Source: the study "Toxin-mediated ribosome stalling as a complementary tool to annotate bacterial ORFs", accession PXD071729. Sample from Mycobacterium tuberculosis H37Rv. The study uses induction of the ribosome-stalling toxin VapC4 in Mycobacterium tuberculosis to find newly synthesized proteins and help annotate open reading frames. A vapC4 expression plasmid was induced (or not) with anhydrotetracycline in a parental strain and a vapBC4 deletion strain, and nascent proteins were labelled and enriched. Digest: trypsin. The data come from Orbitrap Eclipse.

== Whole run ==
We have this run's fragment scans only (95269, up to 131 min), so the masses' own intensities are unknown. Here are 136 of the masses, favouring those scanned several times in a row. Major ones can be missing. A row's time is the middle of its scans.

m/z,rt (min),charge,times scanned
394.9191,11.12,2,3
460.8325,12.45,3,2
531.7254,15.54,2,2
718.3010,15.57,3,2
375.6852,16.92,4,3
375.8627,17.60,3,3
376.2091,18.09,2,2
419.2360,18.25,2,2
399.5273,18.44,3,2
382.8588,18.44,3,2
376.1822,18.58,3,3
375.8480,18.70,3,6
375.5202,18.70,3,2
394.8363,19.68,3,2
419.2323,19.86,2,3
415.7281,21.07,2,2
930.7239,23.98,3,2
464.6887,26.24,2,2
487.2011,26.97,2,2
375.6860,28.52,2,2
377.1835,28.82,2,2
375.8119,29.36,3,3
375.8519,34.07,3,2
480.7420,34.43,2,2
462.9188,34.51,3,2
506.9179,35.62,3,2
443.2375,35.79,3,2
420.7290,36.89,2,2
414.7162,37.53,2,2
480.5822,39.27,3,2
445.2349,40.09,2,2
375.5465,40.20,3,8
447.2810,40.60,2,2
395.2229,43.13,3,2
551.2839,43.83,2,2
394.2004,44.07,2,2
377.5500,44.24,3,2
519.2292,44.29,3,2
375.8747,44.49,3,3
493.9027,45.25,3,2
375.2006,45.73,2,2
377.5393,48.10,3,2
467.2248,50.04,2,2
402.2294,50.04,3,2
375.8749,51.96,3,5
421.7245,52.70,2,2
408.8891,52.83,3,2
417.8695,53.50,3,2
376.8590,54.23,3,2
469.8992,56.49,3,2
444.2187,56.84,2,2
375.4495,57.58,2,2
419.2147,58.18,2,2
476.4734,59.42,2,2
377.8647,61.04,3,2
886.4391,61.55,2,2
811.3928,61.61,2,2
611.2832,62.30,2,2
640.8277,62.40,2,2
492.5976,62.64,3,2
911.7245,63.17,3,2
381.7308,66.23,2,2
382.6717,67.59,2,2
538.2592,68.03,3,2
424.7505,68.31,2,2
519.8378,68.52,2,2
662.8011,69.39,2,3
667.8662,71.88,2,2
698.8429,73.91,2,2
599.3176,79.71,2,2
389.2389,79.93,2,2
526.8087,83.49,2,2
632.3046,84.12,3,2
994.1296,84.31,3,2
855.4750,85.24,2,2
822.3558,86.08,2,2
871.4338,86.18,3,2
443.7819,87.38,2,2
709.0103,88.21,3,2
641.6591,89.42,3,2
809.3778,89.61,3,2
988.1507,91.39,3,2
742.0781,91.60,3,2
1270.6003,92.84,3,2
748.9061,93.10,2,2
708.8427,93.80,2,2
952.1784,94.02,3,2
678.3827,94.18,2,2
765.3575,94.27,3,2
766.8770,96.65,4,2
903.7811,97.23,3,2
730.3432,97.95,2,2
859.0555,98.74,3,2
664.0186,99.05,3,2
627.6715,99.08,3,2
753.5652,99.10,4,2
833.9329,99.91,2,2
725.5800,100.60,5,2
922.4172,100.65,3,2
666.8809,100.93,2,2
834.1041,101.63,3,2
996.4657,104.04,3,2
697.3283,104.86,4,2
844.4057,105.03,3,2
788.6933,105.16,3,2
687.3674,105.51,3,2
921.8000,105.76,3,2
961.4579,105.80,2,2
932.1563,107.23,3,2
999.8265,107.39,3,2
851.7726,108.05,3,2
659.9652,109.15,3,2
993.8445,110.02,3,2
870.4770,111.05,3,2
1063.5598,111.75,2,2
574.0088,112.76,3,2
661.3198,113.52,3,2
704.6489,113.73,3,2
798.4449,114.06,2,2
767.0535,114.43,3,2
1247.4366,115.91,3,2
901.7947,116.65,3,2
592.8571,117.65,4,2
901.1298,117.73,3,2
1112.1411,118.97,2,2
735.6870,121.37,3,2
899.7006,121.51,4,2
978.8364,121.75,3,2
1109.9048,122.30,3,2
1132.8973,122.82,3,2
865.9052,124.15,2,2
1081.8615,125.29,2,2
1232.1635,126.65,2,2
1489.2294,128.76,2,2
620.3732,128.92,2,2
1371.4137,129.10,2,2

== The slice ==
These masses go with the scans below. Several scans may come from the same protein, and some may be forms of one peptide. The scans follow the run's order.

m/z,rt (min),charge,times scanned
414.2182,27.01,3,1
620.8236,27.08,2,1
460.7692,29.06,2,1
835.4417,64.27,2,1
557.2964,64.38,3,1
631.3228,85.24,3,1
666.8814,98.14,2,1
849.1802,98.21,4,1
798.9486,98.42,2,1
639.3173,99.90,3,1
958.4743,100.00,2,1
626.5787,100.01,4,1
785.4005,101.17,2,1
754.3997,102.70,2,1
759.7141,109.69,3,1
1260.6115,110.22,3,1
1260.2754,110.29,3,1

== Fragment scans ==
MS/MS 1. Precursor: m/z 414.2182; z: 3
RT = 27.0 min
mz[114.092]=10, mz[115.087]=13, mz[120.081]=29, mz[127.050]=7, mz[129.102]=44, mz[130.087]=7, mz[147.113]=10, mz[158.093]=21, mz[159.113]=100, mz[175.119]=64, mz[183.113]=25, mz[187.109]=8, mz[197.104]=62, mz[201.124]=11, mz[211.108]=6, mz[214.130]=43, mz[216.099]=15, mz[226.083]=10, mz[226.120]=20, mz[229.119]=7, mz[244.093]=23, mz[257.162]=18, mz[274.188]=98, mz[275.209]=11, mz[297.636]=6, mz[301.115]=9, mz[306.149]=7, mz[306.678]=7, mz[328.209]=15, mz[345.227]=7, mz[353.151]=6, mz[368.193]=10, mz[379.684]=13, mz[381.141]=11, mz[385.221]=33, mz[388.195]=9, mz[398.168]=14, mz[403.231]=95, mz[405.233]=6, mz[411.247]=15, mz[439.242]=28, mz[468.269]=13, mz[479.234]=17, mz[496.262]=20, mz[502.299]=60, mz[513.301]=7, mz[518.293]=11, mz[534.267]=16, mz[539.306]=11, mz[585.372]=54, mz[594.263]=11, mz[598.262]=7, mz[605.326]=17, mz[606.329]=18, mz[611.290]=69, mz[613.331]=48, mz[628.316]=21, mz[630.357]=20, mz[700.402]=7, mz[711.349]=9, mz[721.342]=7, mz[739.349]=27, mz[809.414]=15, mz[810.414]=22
Rank 1: GRPQGDQVEVR
Conf.: secure, 99%
Identified fragments: y1-17 (158.09); y1 (175.12); b2-17 (197.10); internal VE-28 (201.12); internal VE-18 (211.11); b2 (214.13); internal DQ-28 (216.10); internal PQ (226.12); internal VE (229.12); internal DQ (244.09); y2-17 (257.16); y2 (274.19); b6-17(2+) (297.64); internal QGD (301.12); b6(2+) (306.15); y5-18(2+) (306.68); y3-18 (385.22); internal PQGD (398.17); y3 (403.23); a4 (411.25); b4 (439.24); a5 (468.27); b5-17 (479.23); b5 (496.26); y4 (502.30); b6-17 (594.26); b6 (611.29); y5-17 (613.33); y5 (630.36); b7-18 (721.34); b7 (739.35)

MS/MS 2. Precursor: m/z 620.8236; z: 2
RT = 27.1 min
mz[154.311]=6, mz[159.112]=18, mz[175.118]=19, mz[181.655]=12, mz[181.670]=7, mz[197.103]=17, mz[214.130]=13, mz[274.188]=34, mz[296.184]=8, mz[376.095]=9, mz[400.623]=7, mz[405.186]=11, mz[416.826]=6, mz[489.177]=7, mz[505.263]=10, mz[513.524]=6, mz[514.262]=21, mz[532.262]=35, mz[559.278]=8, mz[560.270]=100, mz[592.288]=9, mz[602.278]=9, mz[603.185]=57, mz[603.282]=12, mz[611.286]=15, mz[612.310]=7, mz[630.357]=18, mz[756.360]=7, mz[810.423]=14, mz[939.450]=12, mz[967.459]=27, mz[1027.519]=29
Same neutral mass as scan 1, in a different charge state and at about the same time. Shared peaks include that scan's b2, b6, y1, y2 and y5.
Rank 1: GRPQGDQVEVR
Conf.: probable, 90%
Identified fragments: y1 (175.12); b2-17 (197.10); b2 (214.13); y2 (274.19); y9(2+) (514.26); b6 (611.29); p-17(2+) (612.31); y5 (630.36); b9 (967.46); y9 (1027.52)

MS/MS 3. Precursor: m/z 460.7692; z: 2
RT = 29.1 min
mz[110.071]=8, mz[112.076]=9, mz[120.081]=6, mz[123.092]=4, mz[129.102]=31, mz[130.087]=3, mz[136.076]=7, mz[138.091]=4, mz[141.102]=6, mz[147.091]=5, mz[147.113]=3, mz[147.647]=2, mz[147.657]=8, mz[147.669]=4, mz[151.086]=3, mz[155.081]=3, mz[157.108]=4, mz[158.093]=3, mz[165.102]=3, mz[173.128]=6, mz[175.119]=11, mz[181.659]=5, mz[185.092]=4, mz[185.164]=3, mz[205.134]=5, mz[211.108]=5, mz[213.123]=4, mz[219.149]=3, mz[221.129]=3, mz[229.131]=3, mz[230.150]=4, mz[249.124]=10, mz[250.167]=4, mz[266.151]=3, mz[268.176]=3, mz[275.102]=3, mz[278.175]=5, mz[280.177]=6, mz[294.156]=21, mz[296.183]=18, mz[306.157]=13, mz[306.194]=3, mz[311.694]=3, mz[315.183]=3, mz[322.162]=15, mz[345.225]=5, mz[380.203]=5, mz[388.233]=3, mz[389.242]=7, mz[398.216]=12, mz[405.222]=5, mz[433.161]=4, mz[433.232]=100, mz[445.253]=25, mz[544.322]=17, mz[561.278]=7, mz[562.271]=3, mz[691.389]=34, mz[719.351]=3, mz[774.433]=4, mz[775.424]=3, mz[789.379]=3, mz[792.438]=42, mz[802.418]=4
Rank 1: KTFVGAAAR
Conf.: secure, 99%
Identified fragments: imm F (120.08); y1-18 (157.11); y1-17 (158.09); y1 (175.12); b2-17 (213.12); y2-17 (229.13); b2 (230.15); y4 (388.23); y5 (445.25); y6 (544.32); y7 (691.39); y8-18 (774.43); y8 (792.44)

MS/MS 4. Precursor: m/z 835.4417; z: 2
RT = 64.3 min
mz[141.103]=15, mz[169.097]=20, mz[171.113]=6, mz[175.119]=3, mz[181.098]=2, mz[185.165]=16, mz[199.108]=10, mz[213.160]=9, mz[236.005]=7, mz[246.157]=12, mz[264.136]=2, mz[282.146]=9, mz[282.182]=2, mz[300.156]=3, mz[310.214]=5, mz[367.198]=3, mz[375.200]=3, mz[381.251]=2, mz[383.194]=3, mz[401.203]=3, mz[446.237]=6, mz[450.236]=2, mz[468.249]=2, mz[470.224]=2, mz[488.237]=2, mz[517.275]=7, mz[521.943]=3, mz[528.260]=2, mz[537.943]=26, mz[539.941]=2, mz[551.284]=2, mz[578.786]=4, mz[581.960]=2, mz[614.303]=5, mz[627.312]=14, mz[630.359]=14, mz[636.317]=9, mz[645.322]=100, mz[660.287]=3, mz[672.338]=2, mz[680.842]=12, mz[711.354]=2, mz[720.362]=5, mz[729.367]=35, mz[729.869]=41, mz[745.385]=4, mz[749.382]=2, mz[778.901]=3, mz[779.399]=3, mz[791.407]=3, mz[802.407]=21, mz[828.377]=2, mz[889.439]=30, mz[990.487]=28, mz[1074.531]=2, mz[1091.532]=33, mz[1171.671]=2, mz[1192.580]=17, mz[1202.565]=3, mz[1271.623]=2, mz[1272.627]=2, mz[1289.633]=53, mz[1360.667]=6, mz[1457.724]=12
Rank 1: LVPAPTTTSGDLAAEAR
Conf.: secure, 99%
Identified fragments: internal PA-28 (141.10); internal PA (169.10); internal PT-28 (171.11); y1 (175.12); internal PT-18 (181.10); a2 (185.17); internal PT (199.11); b2 (213.16); y2 (246.16); internal PTT-18 (282.15); internal PTT (300.16); b3 (310.21); internal PAPT (367.20); y3 (375.20); b4 (381.25); internal PTTT (401.20); y4 (446.24); internal PAPTT (468.25); internal PTTTS (488.24); y5 (517.28); y6 (630.36); y13-18(2+) (636.32); y13(2+) (645.32); y14(2+) (680.84); y15-18(2+) (720.36); y15(2+) (729.37); y15(2+)+i (729.87); y7 (745.39); y16(2+) (778.90); y16(2+)+i (779.40); y8 (802.41); y9 (889.44); y10 (990.49); y11 (1091.53); y12 (1192.58); y13-18 (1271.62); y13-18+i (1272.63); y13 (1289.63); y14 (1360.67); y15 (1457.72)

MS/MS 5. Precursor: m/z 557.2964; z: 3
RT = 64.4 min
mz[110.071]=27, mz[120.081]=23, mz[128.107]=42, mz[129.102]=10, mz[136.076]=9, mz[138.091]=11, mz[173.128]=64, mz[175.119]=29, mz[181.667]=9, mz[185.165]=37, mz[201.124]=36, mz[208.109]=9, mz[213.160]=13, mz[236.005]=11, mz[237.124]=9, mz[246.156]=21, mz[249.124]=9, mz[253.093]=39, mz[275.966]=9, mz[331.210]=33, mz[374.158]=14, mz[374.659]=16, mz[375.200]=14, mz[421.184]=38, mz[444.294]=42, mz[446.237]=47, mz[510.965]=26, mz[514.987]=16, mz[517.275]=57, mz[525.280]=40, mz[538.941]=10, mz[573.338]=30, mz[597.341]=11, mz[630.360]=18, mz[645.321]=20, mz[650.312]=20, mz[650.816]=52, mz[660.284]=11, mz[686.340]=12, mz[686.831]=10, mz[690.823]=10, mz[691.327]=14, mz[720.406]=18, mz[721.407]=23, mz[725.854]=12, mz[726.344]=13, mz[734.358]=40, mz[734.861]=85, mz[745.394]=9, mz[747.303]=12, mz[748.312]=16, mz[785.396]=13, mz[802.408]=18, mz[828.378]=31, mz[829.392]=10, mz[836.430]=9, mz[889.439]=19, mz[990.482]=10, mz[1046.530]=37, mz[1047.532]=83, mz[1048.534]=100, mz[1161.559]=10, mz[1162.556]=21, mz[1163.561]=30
The same neutral mass as scan 4, at another charge and at about the same time. Recurring here: that scan's y3, y4, y5, y6, y8, y9, y10 and y13(2+).
Rank 1: LVPAPTTTSGDLAAEAR
Conf.: secure, 99%
Identified fragments: y1 (175.12); a2 (185.17); b2 (213.16); y2 (246.16); y3 (375.20); y4 (446.24); y5 (517.28); y6 (630.36); y13(2+) (645.32); y8 (802.41); y9 (889.44); y10 (990.48)

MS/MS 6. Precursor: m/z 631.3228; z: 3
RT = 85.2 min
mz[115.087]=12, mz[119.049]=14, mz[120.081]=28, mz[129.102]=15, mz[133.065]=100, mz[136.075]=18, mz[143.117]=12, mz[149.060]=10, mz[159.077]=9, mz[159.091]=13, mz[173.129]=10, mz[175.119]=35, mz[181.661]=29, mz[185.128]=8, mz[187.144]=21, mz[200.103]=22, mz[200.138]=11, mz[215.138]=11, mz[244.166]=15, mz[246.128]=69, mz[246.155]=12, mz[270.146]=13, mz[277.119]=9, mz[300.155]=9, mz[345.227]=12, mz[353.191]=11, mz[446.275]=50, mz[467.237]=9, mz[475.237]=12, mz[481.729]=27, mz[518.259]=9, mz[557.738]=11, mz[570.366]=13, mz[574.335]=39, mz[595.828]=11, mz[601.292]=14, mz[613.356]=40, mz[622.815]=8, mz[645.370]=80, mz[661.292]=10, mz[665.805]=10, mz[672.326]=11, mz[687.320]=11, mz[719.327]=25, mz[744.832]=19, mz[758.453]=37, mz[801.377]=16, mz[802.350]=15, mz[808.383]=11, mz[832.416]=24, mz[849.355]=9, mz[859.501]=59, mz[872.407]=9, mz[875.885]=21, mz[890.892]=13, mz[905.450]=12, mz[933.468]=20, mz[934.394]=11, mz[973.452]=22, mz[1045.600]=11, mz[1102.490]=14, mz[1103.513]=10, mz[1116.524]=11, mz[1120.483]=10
Rank 1: GAAQFDAGESVTLAQTGLR
Conf.: secure, 99%
Identified fragments: imm F (120.08); y1 (175.12); b3 (200.10); y3 (345.23); y4 (446.28); b5 (475.24); y5 (574.34); y6 (645.37); b7 (661.29); y7 (758.45); y8 (859.50); b10 (934.39); y10 (1045.60)

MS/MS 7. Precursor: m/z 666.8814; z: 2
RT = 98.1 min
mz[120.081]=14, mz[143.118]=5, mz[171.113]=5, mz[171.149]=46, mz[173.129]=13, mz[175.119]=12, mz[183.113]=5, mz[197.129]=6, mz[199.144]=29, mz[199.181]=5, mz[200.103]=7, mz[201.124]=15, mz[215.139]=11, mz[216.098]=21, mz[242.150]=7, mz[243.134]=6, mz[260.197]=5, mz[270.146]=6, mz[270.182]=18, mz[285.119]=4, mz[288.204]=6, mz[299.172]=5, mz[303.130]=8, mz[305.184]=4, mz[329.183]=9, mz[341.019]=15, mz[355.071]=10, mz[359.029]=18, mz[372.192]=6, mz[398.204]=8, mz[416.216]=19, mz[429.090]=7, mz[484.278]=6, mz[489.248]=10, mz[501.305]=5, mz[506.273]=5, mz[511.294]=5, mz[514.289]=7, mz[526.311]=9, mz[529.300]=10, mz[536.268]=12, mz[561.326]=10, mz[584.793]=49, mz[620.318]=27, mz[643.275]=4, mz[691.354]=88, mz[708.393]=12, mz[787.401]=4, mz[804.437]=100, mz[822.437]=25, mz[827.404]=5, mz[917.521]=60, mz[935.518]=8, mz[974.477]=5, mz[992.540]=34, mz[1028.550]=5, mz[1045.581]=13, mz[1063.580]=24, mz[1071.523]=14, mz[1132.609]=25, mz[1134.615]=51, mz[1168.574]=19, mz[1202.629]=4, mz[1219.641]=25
Rank 1: VVAAGLNFSDVLK
Conf.: secure, 99%
Identified fragments: imm F (120.08); internal VA-28 (143.12); internal VA (171.11); a2 (171.15); b2 (199.14); internal AAG (200.10); internal VAA (242.15); y2 (260.20); b3 (270.18); internal VAAG (299.17); y5 (561.33); y6 (708.39); y7 (822.44); y8 (935.52); y9 (992.54); y10 (1063.58); y11 (1134.62)
Probably mixed in: ELFAAQGLPPFADDHITR, 3+, precursor 666.68. Ions: y1 (175.12); b2 (243.13); y4 (526.31); y7 (827.40); y9 (1071.52); y10 (1168.57)

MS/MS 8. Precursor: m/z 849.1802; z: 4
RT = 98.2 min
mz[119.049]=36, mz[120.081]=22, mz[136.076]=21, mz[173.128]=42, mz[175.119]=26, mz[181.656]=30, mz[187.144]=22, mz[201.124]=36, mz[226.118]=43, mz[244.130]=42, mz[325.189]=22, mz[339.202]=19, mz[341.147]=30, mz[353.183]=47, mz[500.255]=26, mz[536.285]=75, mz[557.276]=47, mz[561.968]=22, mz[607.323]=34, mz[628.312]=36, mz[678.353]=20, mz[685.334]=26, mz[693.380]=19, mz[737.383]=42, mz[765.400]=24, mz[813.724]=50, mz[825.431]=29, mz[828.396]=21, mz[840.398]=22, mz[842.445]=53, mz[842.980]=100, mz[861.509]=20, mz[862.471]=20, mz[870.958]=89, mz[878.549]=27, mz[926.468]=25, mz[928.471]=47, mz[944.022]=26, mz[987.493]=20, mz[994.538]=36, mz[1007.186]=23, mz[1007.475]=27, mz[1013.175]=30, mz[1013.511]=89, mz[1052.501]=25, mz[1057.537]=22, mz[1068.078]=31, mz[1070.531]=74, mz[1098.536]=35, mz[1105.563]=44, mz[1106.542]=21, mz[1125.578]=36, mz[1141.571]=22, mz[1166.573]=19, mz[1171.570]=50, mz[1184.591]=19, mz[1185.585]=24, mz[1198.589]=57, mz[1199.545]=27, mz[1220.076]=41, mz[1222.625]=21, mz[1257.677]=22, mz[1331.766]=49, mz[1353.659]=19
Rank 1: AATLGATSTHATTPSGLDGPGGSGASTAHDLVVIFR
Conf.: probable, 90%
Identified fragments: imm F (120.08); y1 (175.12); b3-18 (226.12); b3 (244.13); b4-18 (339.20); y17(3+) (561.97); y13(2+) (693.38); y23(3+) (737.38); y15(2+) (765.40); y17(2+) (842.45); y7 (861.51); y18(2+) (870.96); y19(2+) (928.47); y32(3+) (1013.18); y21(2+) (1013.51); y23(2+) (1105.56); b13-18 (1166.57); b13 (1184.59); b13+i (1185.59); b28(2+) (1198.59); y11 (1257.68)

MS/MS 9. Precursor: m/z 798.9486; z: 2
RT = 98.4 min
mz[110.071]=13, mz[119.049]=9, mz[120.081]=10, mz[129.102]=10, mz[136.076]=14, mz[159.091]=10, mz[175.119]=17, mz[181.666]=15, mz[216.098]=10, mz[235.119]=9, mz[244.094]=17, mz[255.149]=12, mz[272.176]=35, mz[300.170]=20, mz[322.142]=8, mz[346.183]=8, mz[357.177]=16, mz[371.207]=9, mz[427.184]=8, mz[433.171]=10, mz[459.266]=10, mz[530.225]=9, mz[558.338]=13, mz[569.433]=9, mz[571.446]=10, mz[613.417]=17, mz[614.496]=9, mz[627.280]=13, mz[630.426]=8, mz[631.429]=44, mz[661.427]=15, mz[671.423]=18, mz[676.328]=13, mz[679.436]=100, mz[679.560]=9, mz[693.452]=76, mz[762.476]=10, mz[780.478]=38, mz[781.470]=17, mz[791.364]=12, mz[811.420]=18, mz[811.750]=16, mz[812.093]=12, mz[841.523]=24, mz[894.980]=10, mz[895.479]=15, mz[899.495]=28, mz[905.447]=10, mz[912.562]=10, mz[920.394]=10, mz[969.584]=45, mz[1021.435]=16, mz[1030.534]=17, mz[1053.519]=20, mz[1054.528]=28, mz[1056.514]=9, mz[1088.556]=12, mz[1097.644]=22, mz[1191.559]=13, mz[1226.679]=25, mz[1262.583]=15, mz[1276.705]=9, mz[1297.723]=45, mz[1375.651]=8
Rank 1: WLAEQGAGLIVLNGR
Conf.: secure, 99%
Identified fragments: imm W (159.09); y1 (175.12); a2 (272.18); b2 (300.17); y3 (346.18); b3 (371.21); y4 (459.27); y5 (558.34); y6 (671.42); y8 (841.52); y9 (912.56); y10 (969.58); y11 (1097.64); y12 (1226.68); y13 (1297.72)

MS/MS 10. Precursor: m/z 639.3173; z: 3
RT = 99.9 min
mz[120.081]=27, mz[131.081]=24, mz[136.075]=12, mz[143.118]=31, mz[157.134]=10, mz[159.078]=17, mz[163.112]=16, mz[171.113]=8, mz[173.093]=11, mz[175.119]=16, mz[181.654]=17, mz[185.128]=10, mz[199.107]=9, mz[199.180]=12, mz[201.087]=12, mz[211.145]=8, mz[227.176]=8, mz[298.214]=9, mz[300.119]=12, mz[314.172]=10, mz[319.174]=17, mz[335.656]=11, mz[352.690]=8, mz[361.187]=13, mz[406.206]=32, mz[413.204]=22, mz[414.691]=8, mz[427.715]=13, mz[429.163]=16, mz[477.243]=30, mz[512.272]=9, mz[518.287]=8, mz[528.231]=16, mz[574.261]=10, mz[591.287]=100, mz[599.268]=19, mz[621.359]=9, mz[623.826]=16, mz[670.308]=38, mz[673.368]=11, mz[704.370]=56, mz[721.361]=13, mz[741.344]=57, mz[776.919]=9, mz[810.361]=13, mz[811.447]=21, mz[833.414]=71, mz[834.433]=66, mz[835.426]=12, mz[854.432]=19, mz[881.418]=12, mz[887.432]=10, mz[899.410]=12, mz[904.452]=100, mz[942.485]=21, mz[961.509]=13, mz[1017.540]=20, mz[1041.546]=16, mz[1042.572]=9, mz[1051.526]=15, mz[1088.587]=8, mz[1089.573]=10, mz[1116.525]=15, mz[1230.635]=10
Rank 1: SAPSDEVAAAIAELNASGSR
Conf.: secure, 99%
Identified fragments: a2 (131.08); internal VA-28 (143.12); internal AI-28 (157.13); b2 (159.08); internal VA (171.11); internal AE-28 (173.09); y1 (175.12); internal AI (185.13); internal AE (201.09); internal PSD (300.12); internal IAE (314.17); y3 (319.17); y7(2+) (352.69); y4 (406.21); internal PSDE (429.16); y5 (477.24); internal PSDEV (528.23); y6-17 (574.26); y6 (591.29); internal PSDEVA (599.27); y7 (704.37); b9-18 (810.36); y8 (833.41); y9-17 (887.43); b10 (899.41); y9 (904.45); y10 (1017.54)

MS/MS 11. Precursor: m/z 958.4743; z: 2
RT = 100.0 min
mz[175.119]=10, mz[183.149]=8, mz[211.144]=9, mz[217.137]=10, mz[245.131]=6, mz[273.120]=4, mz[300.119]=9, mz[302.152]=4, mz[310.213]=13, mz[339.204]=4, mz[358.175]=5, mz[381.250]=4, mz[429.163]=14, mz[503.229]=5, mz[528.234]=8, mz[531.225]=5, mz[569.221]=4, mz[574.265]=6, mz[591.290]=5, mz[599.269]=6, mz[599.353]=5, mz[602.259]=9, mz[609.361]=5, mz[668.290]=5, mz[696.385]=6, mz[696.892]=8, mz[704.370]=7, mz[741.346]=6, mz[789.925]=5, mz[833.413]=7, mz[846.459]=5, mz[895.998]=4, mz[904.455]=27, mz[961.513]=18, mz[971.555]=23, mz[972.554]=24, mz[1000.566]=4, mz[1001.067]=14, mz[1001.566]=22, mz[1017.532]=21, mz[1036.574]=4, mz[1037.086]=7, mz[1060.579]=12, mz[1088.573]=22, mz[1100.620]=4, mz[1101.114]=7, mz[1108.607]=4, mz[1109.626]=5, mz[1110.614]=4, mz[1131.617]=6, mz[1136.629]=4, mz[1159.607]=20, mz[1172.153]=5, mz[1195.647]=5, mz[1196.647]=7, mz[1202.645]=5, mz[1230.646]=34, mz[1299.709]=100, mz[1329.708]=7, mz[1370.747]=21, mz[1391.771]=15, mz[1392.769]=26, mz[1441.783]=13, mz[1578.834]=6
The same neutral mass as scan 10, in a different charge state and at about the same time. The peaks in common include that scan's y1, y6, y7, y8, y9 and y10.
Rank 1: SAPSDEVAAAIAELNASGSR
Conf.: secure, 99%
Identified fragments: y1 (175.12); internal NAS (273.12); internal PSD (300.12); internal PSDE (429.16); internal PSDEV (528.23); b6-18 (569.22); y6-17 (574.27); y6 (591.29); internal PSDEVA (599.27); b7-18 (668.29); y7 (704.37); y8 (833.41); y9 (904.46); y10 (1017.53); y11 (1088.57); y12 (1159.61); y13 (1230.65); y14 (1329.71)
Probably mixed in: MLGTQAAGAAPLVLGEPVSHPETIATAIR, 3+, precursor 957.85. Ions: b2 (245.13); b3 (302.15); y9 (971.56); y10 (1108.61); y11 (1195.65); y13 (1391.77)

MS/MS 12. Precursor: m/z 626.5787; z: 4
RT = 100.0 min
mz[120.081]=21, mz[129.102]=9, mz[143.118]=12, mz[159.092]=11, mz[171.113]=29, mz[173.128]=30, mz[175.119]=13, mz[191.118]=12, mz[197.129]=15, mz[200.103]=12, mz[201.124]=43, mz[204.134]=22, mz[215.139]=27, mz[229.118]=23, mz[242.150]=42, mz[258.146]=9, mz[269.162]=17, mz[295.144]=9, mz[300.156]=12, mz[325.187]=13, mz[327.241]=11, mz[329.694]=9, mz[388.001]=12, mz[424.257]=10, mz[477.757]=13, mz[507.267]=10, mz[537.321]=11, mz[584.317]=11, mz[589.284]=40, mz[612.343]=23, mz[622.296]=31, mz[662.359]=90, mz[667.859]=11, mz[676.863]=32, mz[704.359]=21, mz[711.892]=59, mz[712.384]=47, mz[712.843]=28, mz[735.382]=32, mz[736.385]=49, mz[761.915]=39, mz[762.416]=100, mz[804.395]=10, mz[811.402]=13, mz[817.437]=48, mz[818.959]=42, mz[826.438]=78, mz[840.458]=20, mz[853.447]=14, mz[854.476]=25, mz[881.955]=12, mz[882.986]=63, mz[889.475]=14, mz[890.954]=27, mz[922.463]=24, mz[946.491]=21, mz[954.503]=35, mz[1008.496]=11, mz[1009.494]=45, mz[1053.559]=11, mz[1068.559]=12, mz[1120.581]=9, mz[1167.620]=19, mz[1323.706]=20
Rank 1: AQLDALDAAERPGHLASAIADEIR
Conf.: uncertain, 60%
Identified fragments: y1 (175.12); b2 (200.10); b6 (612.34); y16(2+) (853.45); y18(2+) (946.49)
Probably mixed in: LGALTVGVVTRPFSFEGK, 3+, precursor 626.69. Ions: b2 (171.11); y2 (204.13); b3 (242.15); y7 (811.40); y10 (1167.62); y12 (1323.71)

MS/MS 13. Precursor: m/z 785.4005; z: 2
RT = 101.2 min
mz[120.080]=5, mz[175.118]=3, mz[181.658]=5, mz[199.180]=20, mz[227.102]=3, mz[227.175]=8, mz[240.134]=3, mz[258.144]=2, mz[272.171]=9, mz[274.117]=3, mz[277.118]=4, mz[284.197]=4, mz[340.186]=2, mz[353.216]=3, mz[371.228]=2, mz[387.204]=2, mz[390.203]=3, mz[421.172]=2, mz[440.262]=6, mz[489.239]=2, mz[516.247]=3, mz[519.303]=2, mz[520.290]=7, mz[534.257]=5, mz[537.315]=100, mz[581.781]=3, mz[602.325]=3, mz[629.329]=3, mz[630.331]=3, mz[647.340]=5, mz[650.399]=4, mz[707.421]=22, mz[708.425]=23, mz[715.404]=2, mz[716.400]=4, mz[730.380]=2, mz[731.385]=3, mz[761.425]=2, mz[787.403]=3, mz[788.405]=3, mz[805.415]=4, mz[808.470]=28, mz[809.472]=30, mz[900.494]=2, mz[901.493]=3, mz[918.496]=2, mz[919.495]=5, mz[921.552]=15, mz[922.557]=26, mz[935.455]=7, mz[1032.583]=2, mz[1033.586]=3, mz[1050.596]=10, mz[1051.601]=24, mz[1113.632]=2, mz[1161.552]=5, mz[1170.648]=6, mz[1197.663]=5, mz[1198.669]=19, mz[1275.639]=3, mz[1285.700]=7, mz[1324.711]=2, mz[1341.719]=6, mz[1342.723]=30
Rank 1: not identified
Several fragments fit a peptide of similar m/z: LLGSFELTGIPPAPR, 2+, precursor 784.45. Ions: y1 (175.12); b2 (227.18); y2 (272.17); b3 (284.20); b4 (371.23); y4 (440.26); y5 (537.32); b6 (647.34); y6 (650.40); y7 (707.42); y8 (808.47); b9 (918.50); y9 (921.55); y10 (1050.60); y11 (1197.66); y13 (1341.72)

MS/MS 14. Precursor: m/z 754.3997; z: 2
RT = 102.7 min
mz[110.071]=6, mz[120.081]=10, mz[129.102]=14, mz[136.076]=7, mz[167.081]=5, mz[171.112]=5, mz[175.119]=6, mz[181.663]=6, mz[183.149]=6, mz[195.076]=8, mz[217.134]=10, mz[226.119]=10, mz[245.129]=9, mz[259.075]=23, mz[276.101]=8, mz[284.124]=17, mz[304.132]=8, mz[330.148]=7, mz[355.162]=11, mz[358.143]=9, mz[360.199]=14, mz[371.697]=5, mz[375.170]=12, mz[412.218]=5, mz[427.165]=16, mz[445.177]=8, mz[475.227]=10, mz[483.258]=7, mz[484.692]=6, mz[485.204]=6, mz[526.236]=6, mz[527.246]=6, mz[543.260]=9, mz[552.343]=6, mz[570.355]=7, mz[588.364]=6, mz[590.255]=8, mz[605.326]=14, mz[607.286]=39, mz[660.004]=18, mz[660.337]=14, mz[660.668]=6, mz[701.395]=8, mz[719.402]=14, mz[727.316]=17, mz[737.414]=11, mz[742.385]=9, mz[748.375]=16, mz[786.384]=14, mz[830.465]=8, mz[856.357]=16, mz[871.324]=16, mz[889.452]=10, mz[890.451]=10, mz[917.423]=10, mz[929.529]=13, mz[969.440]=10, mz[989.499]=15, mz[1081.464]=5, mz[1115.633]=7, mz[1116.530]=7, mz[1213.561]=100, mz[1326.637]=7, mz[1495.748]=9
Rank 1: SASFSVVDLDLNLK
Conf.: uncertain, 60%
Identified fragments: imm F (120.08); y1-18 (129.10); b4-18 (375.17); b7-18 (660.34); y7 (830.47); y8 (929.53); y10 (1115.63)
Probably mixed in: QM(+15.99)VSVATAMIPFLEHDDANR, 3+, precursor 754.36. Ions: y1 (175.12); b2 (276.10); y3 (360.20); y4 (475.23); y5 (590.26); y6 (727.32); y7 (856.36); y8 (969.44); y10 (1213.56); y11 (1326.64)

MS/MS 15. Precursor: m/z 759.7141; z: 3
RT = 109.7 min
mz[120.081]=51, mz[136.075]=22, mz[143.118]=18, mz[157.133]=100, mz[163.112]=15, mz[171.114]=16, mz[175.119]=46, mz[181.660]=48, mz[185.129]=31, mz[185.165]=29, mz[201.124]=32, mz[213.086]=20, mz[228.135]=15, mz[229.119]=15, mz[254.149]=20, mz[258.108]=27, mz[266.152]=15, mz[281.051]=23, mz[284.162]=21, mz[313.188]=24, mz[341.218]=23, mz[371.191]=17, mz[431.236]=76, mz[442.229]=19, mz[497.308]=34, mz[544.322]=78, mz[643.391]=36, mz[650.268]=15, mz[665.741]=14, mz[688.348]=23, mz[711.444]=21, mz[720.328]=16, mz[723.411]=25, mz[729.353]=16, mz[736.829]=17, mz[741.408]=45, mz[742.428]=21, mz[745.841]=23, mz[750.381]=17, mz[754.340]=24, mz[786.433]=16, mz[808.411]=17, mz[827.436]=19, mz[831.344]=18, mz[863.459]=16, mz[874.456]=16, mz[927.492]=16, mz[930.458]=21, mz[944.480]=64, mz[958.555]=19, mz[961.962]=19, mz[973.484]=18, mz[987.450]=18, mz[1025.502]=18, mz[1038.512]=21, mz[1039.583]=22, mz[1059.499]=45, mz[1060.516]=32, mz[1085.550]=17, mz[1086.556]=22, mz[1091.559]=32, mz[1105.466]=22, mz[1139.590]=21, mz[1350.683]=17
Rank 1: unidentified

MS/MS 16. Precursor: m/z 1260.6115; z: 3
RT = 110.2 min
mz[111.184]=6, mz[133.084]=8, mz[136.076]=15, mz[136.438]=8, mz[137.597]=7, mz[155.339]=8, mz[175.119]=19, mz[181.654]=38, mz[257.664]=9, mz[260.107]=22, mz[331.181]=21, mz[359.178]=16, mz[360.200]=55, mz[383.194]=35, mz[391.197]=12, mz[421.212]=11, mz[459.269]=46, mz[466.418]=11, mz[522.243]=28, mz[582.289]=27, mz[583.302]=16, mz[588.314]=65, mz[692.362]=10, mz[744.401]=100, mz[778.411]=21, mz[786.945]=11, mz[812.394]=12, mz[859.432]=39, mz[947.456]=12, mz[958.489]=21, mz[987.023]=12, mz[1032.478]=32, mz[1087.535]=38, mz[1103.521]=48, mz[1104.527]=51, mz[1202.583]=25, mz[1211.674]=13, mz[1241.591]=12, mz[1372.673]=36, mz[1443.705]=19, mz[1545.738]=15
Rank 1: AMGVYPGLDGAAPVIGGEC(+57.02)VGYVTAIGDEVDGVEVGQR picked at isotope +2
Conf.: probable, 90%
Identified fragments: imm Y (136.08); y1 (175.12); b3 (260.11); a4 (331.18); b4 (359.18); y3 (360.20); internal PGLD (383.19); y8-18(2+) (421.21); y4 (459.27); b5 (522.24); y5 (588.31); y7 (744.40); y8 (859.43); y9 (958.49); b11 (1032.48); y10 (1087.54); b12 (1103.52); b12+i (1104.53); y11 (1202.58); y12-18 (1241.59); y13 (1372.67); y14 (1443.71)

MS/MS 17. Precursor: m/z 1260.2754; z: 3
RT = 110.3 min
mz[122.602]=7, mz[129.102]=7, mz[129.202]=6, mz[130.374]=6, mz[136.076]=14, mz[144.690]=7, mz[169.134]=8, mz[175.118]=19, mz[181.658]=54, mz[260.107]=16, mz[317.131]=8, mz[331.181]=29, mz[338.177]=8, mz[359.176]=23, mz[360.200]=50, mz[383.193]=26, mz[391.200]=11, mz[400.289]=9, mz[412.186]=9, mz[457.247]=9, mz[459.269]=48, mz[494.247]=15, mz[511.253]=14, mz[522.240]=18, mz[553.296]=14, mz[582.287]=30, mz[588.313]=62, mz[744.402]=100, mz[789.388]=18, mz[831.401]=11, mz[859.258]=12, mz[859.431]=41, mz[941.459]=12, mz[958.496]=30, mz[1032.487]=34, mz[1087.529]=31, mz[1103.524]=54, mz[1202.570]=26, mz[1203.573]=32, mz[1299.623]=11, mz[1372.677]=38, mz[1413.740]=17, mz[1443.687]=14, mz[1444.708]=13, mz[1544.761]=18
Rank 1: AMGVYPGLDGAAPVIGGEC(+57.02)VGYVTAIGDEVDGVEVGQR picked at isotope +1
Conf.: secure, 99%
Identified fragments: imm Y (136.08); y1 (175.12); b3 (260.11); internal C(+57.02)VG (317.13); a4 (331.18); b4 (359.18); y3 (360.20); internal PGLD (383.19); y4 (459.27); a5 (494.25); internal PGLDGA (511.25); b5 (522.24); internal PVIGGE (553.30); y5 (588.31); y7 (744.40); y8 (859.43); y9 (958.50); b11 (1032.49); y10 (1087.53); b12 (1103.52); y11 (1202.57); y11+i (1203.57); y13 (1372.68); y15 (1544.76)

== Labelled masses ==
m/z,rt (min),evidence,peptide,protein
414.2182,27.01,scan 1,GRPQGDQVEVR,ppsC
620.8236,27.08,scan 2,GRPQGDQVEVR,ppsC
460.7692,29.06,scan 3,KTFVGAAAR,dacB2
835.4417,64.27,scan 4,LVPAPTTTSGDLAAEAR,ppsC
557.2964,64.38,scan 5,LVPAPTTTSGDLAAEAR,ppsC
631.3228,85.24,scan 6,GAAQFDAGESVTLAQTGLR,ppsC
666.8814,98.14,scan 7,VVAAGLNFSDVLK,ppsC
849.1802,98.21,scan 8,AATLGATSTHATTPSGLDGPGGSGASTAHDLVVIFR,dacB2
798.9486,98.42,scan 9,WLAEQGAGLIVLNGR,ppsC
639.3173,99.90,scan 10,SAPSDEVAAAIAELNASGSR,ppsC
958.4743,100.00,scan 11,SAPSDEVAAAIAELNASGSR,ppsC
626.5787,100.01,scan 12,AQLDALDAAERPGHLASAIADEIR (uncertain),"ppsC, if the peptide is right"
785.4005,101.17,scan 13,no label,-
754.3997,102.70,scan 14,SASFSVVDLDLNLK (uncertain),"ppsC, if the peptide is right"
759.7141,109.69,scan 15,no label,-
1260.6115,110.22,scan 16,AMGVYPGLDGAAPVIGGEC(+57.02)VGYVTAIGDEVDGVEVGQR picked at isotope +2,ppsC
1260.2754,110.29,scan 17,AMGVYPGLDGAAPVIGGEC(+57.02)VGYVTAIGDEVDGVEVGQR picked at isotope +1,ppsC

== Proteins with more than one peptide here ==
- Scans 1, 2, 4, 5, 6, 7, 9, 10, 11, 16 and 17: 7 peptides of Phenolphthiocerol/phthiocerol polyketide synthase subunit C (ppsC, P96202). These scans cover residues 1353-1371, 1427-1443, 1480-1541 and 1820-1854 of its 2188 residues. Scans 12 and 14 may belong here too.
- Scans 3 and 8: 2 peptides of D-alanyl-D-alanine carboxypeptidase DacB2 (dacB2, I6Y204). These scans cover residues 150-185 and 239-247 of its 291 residues.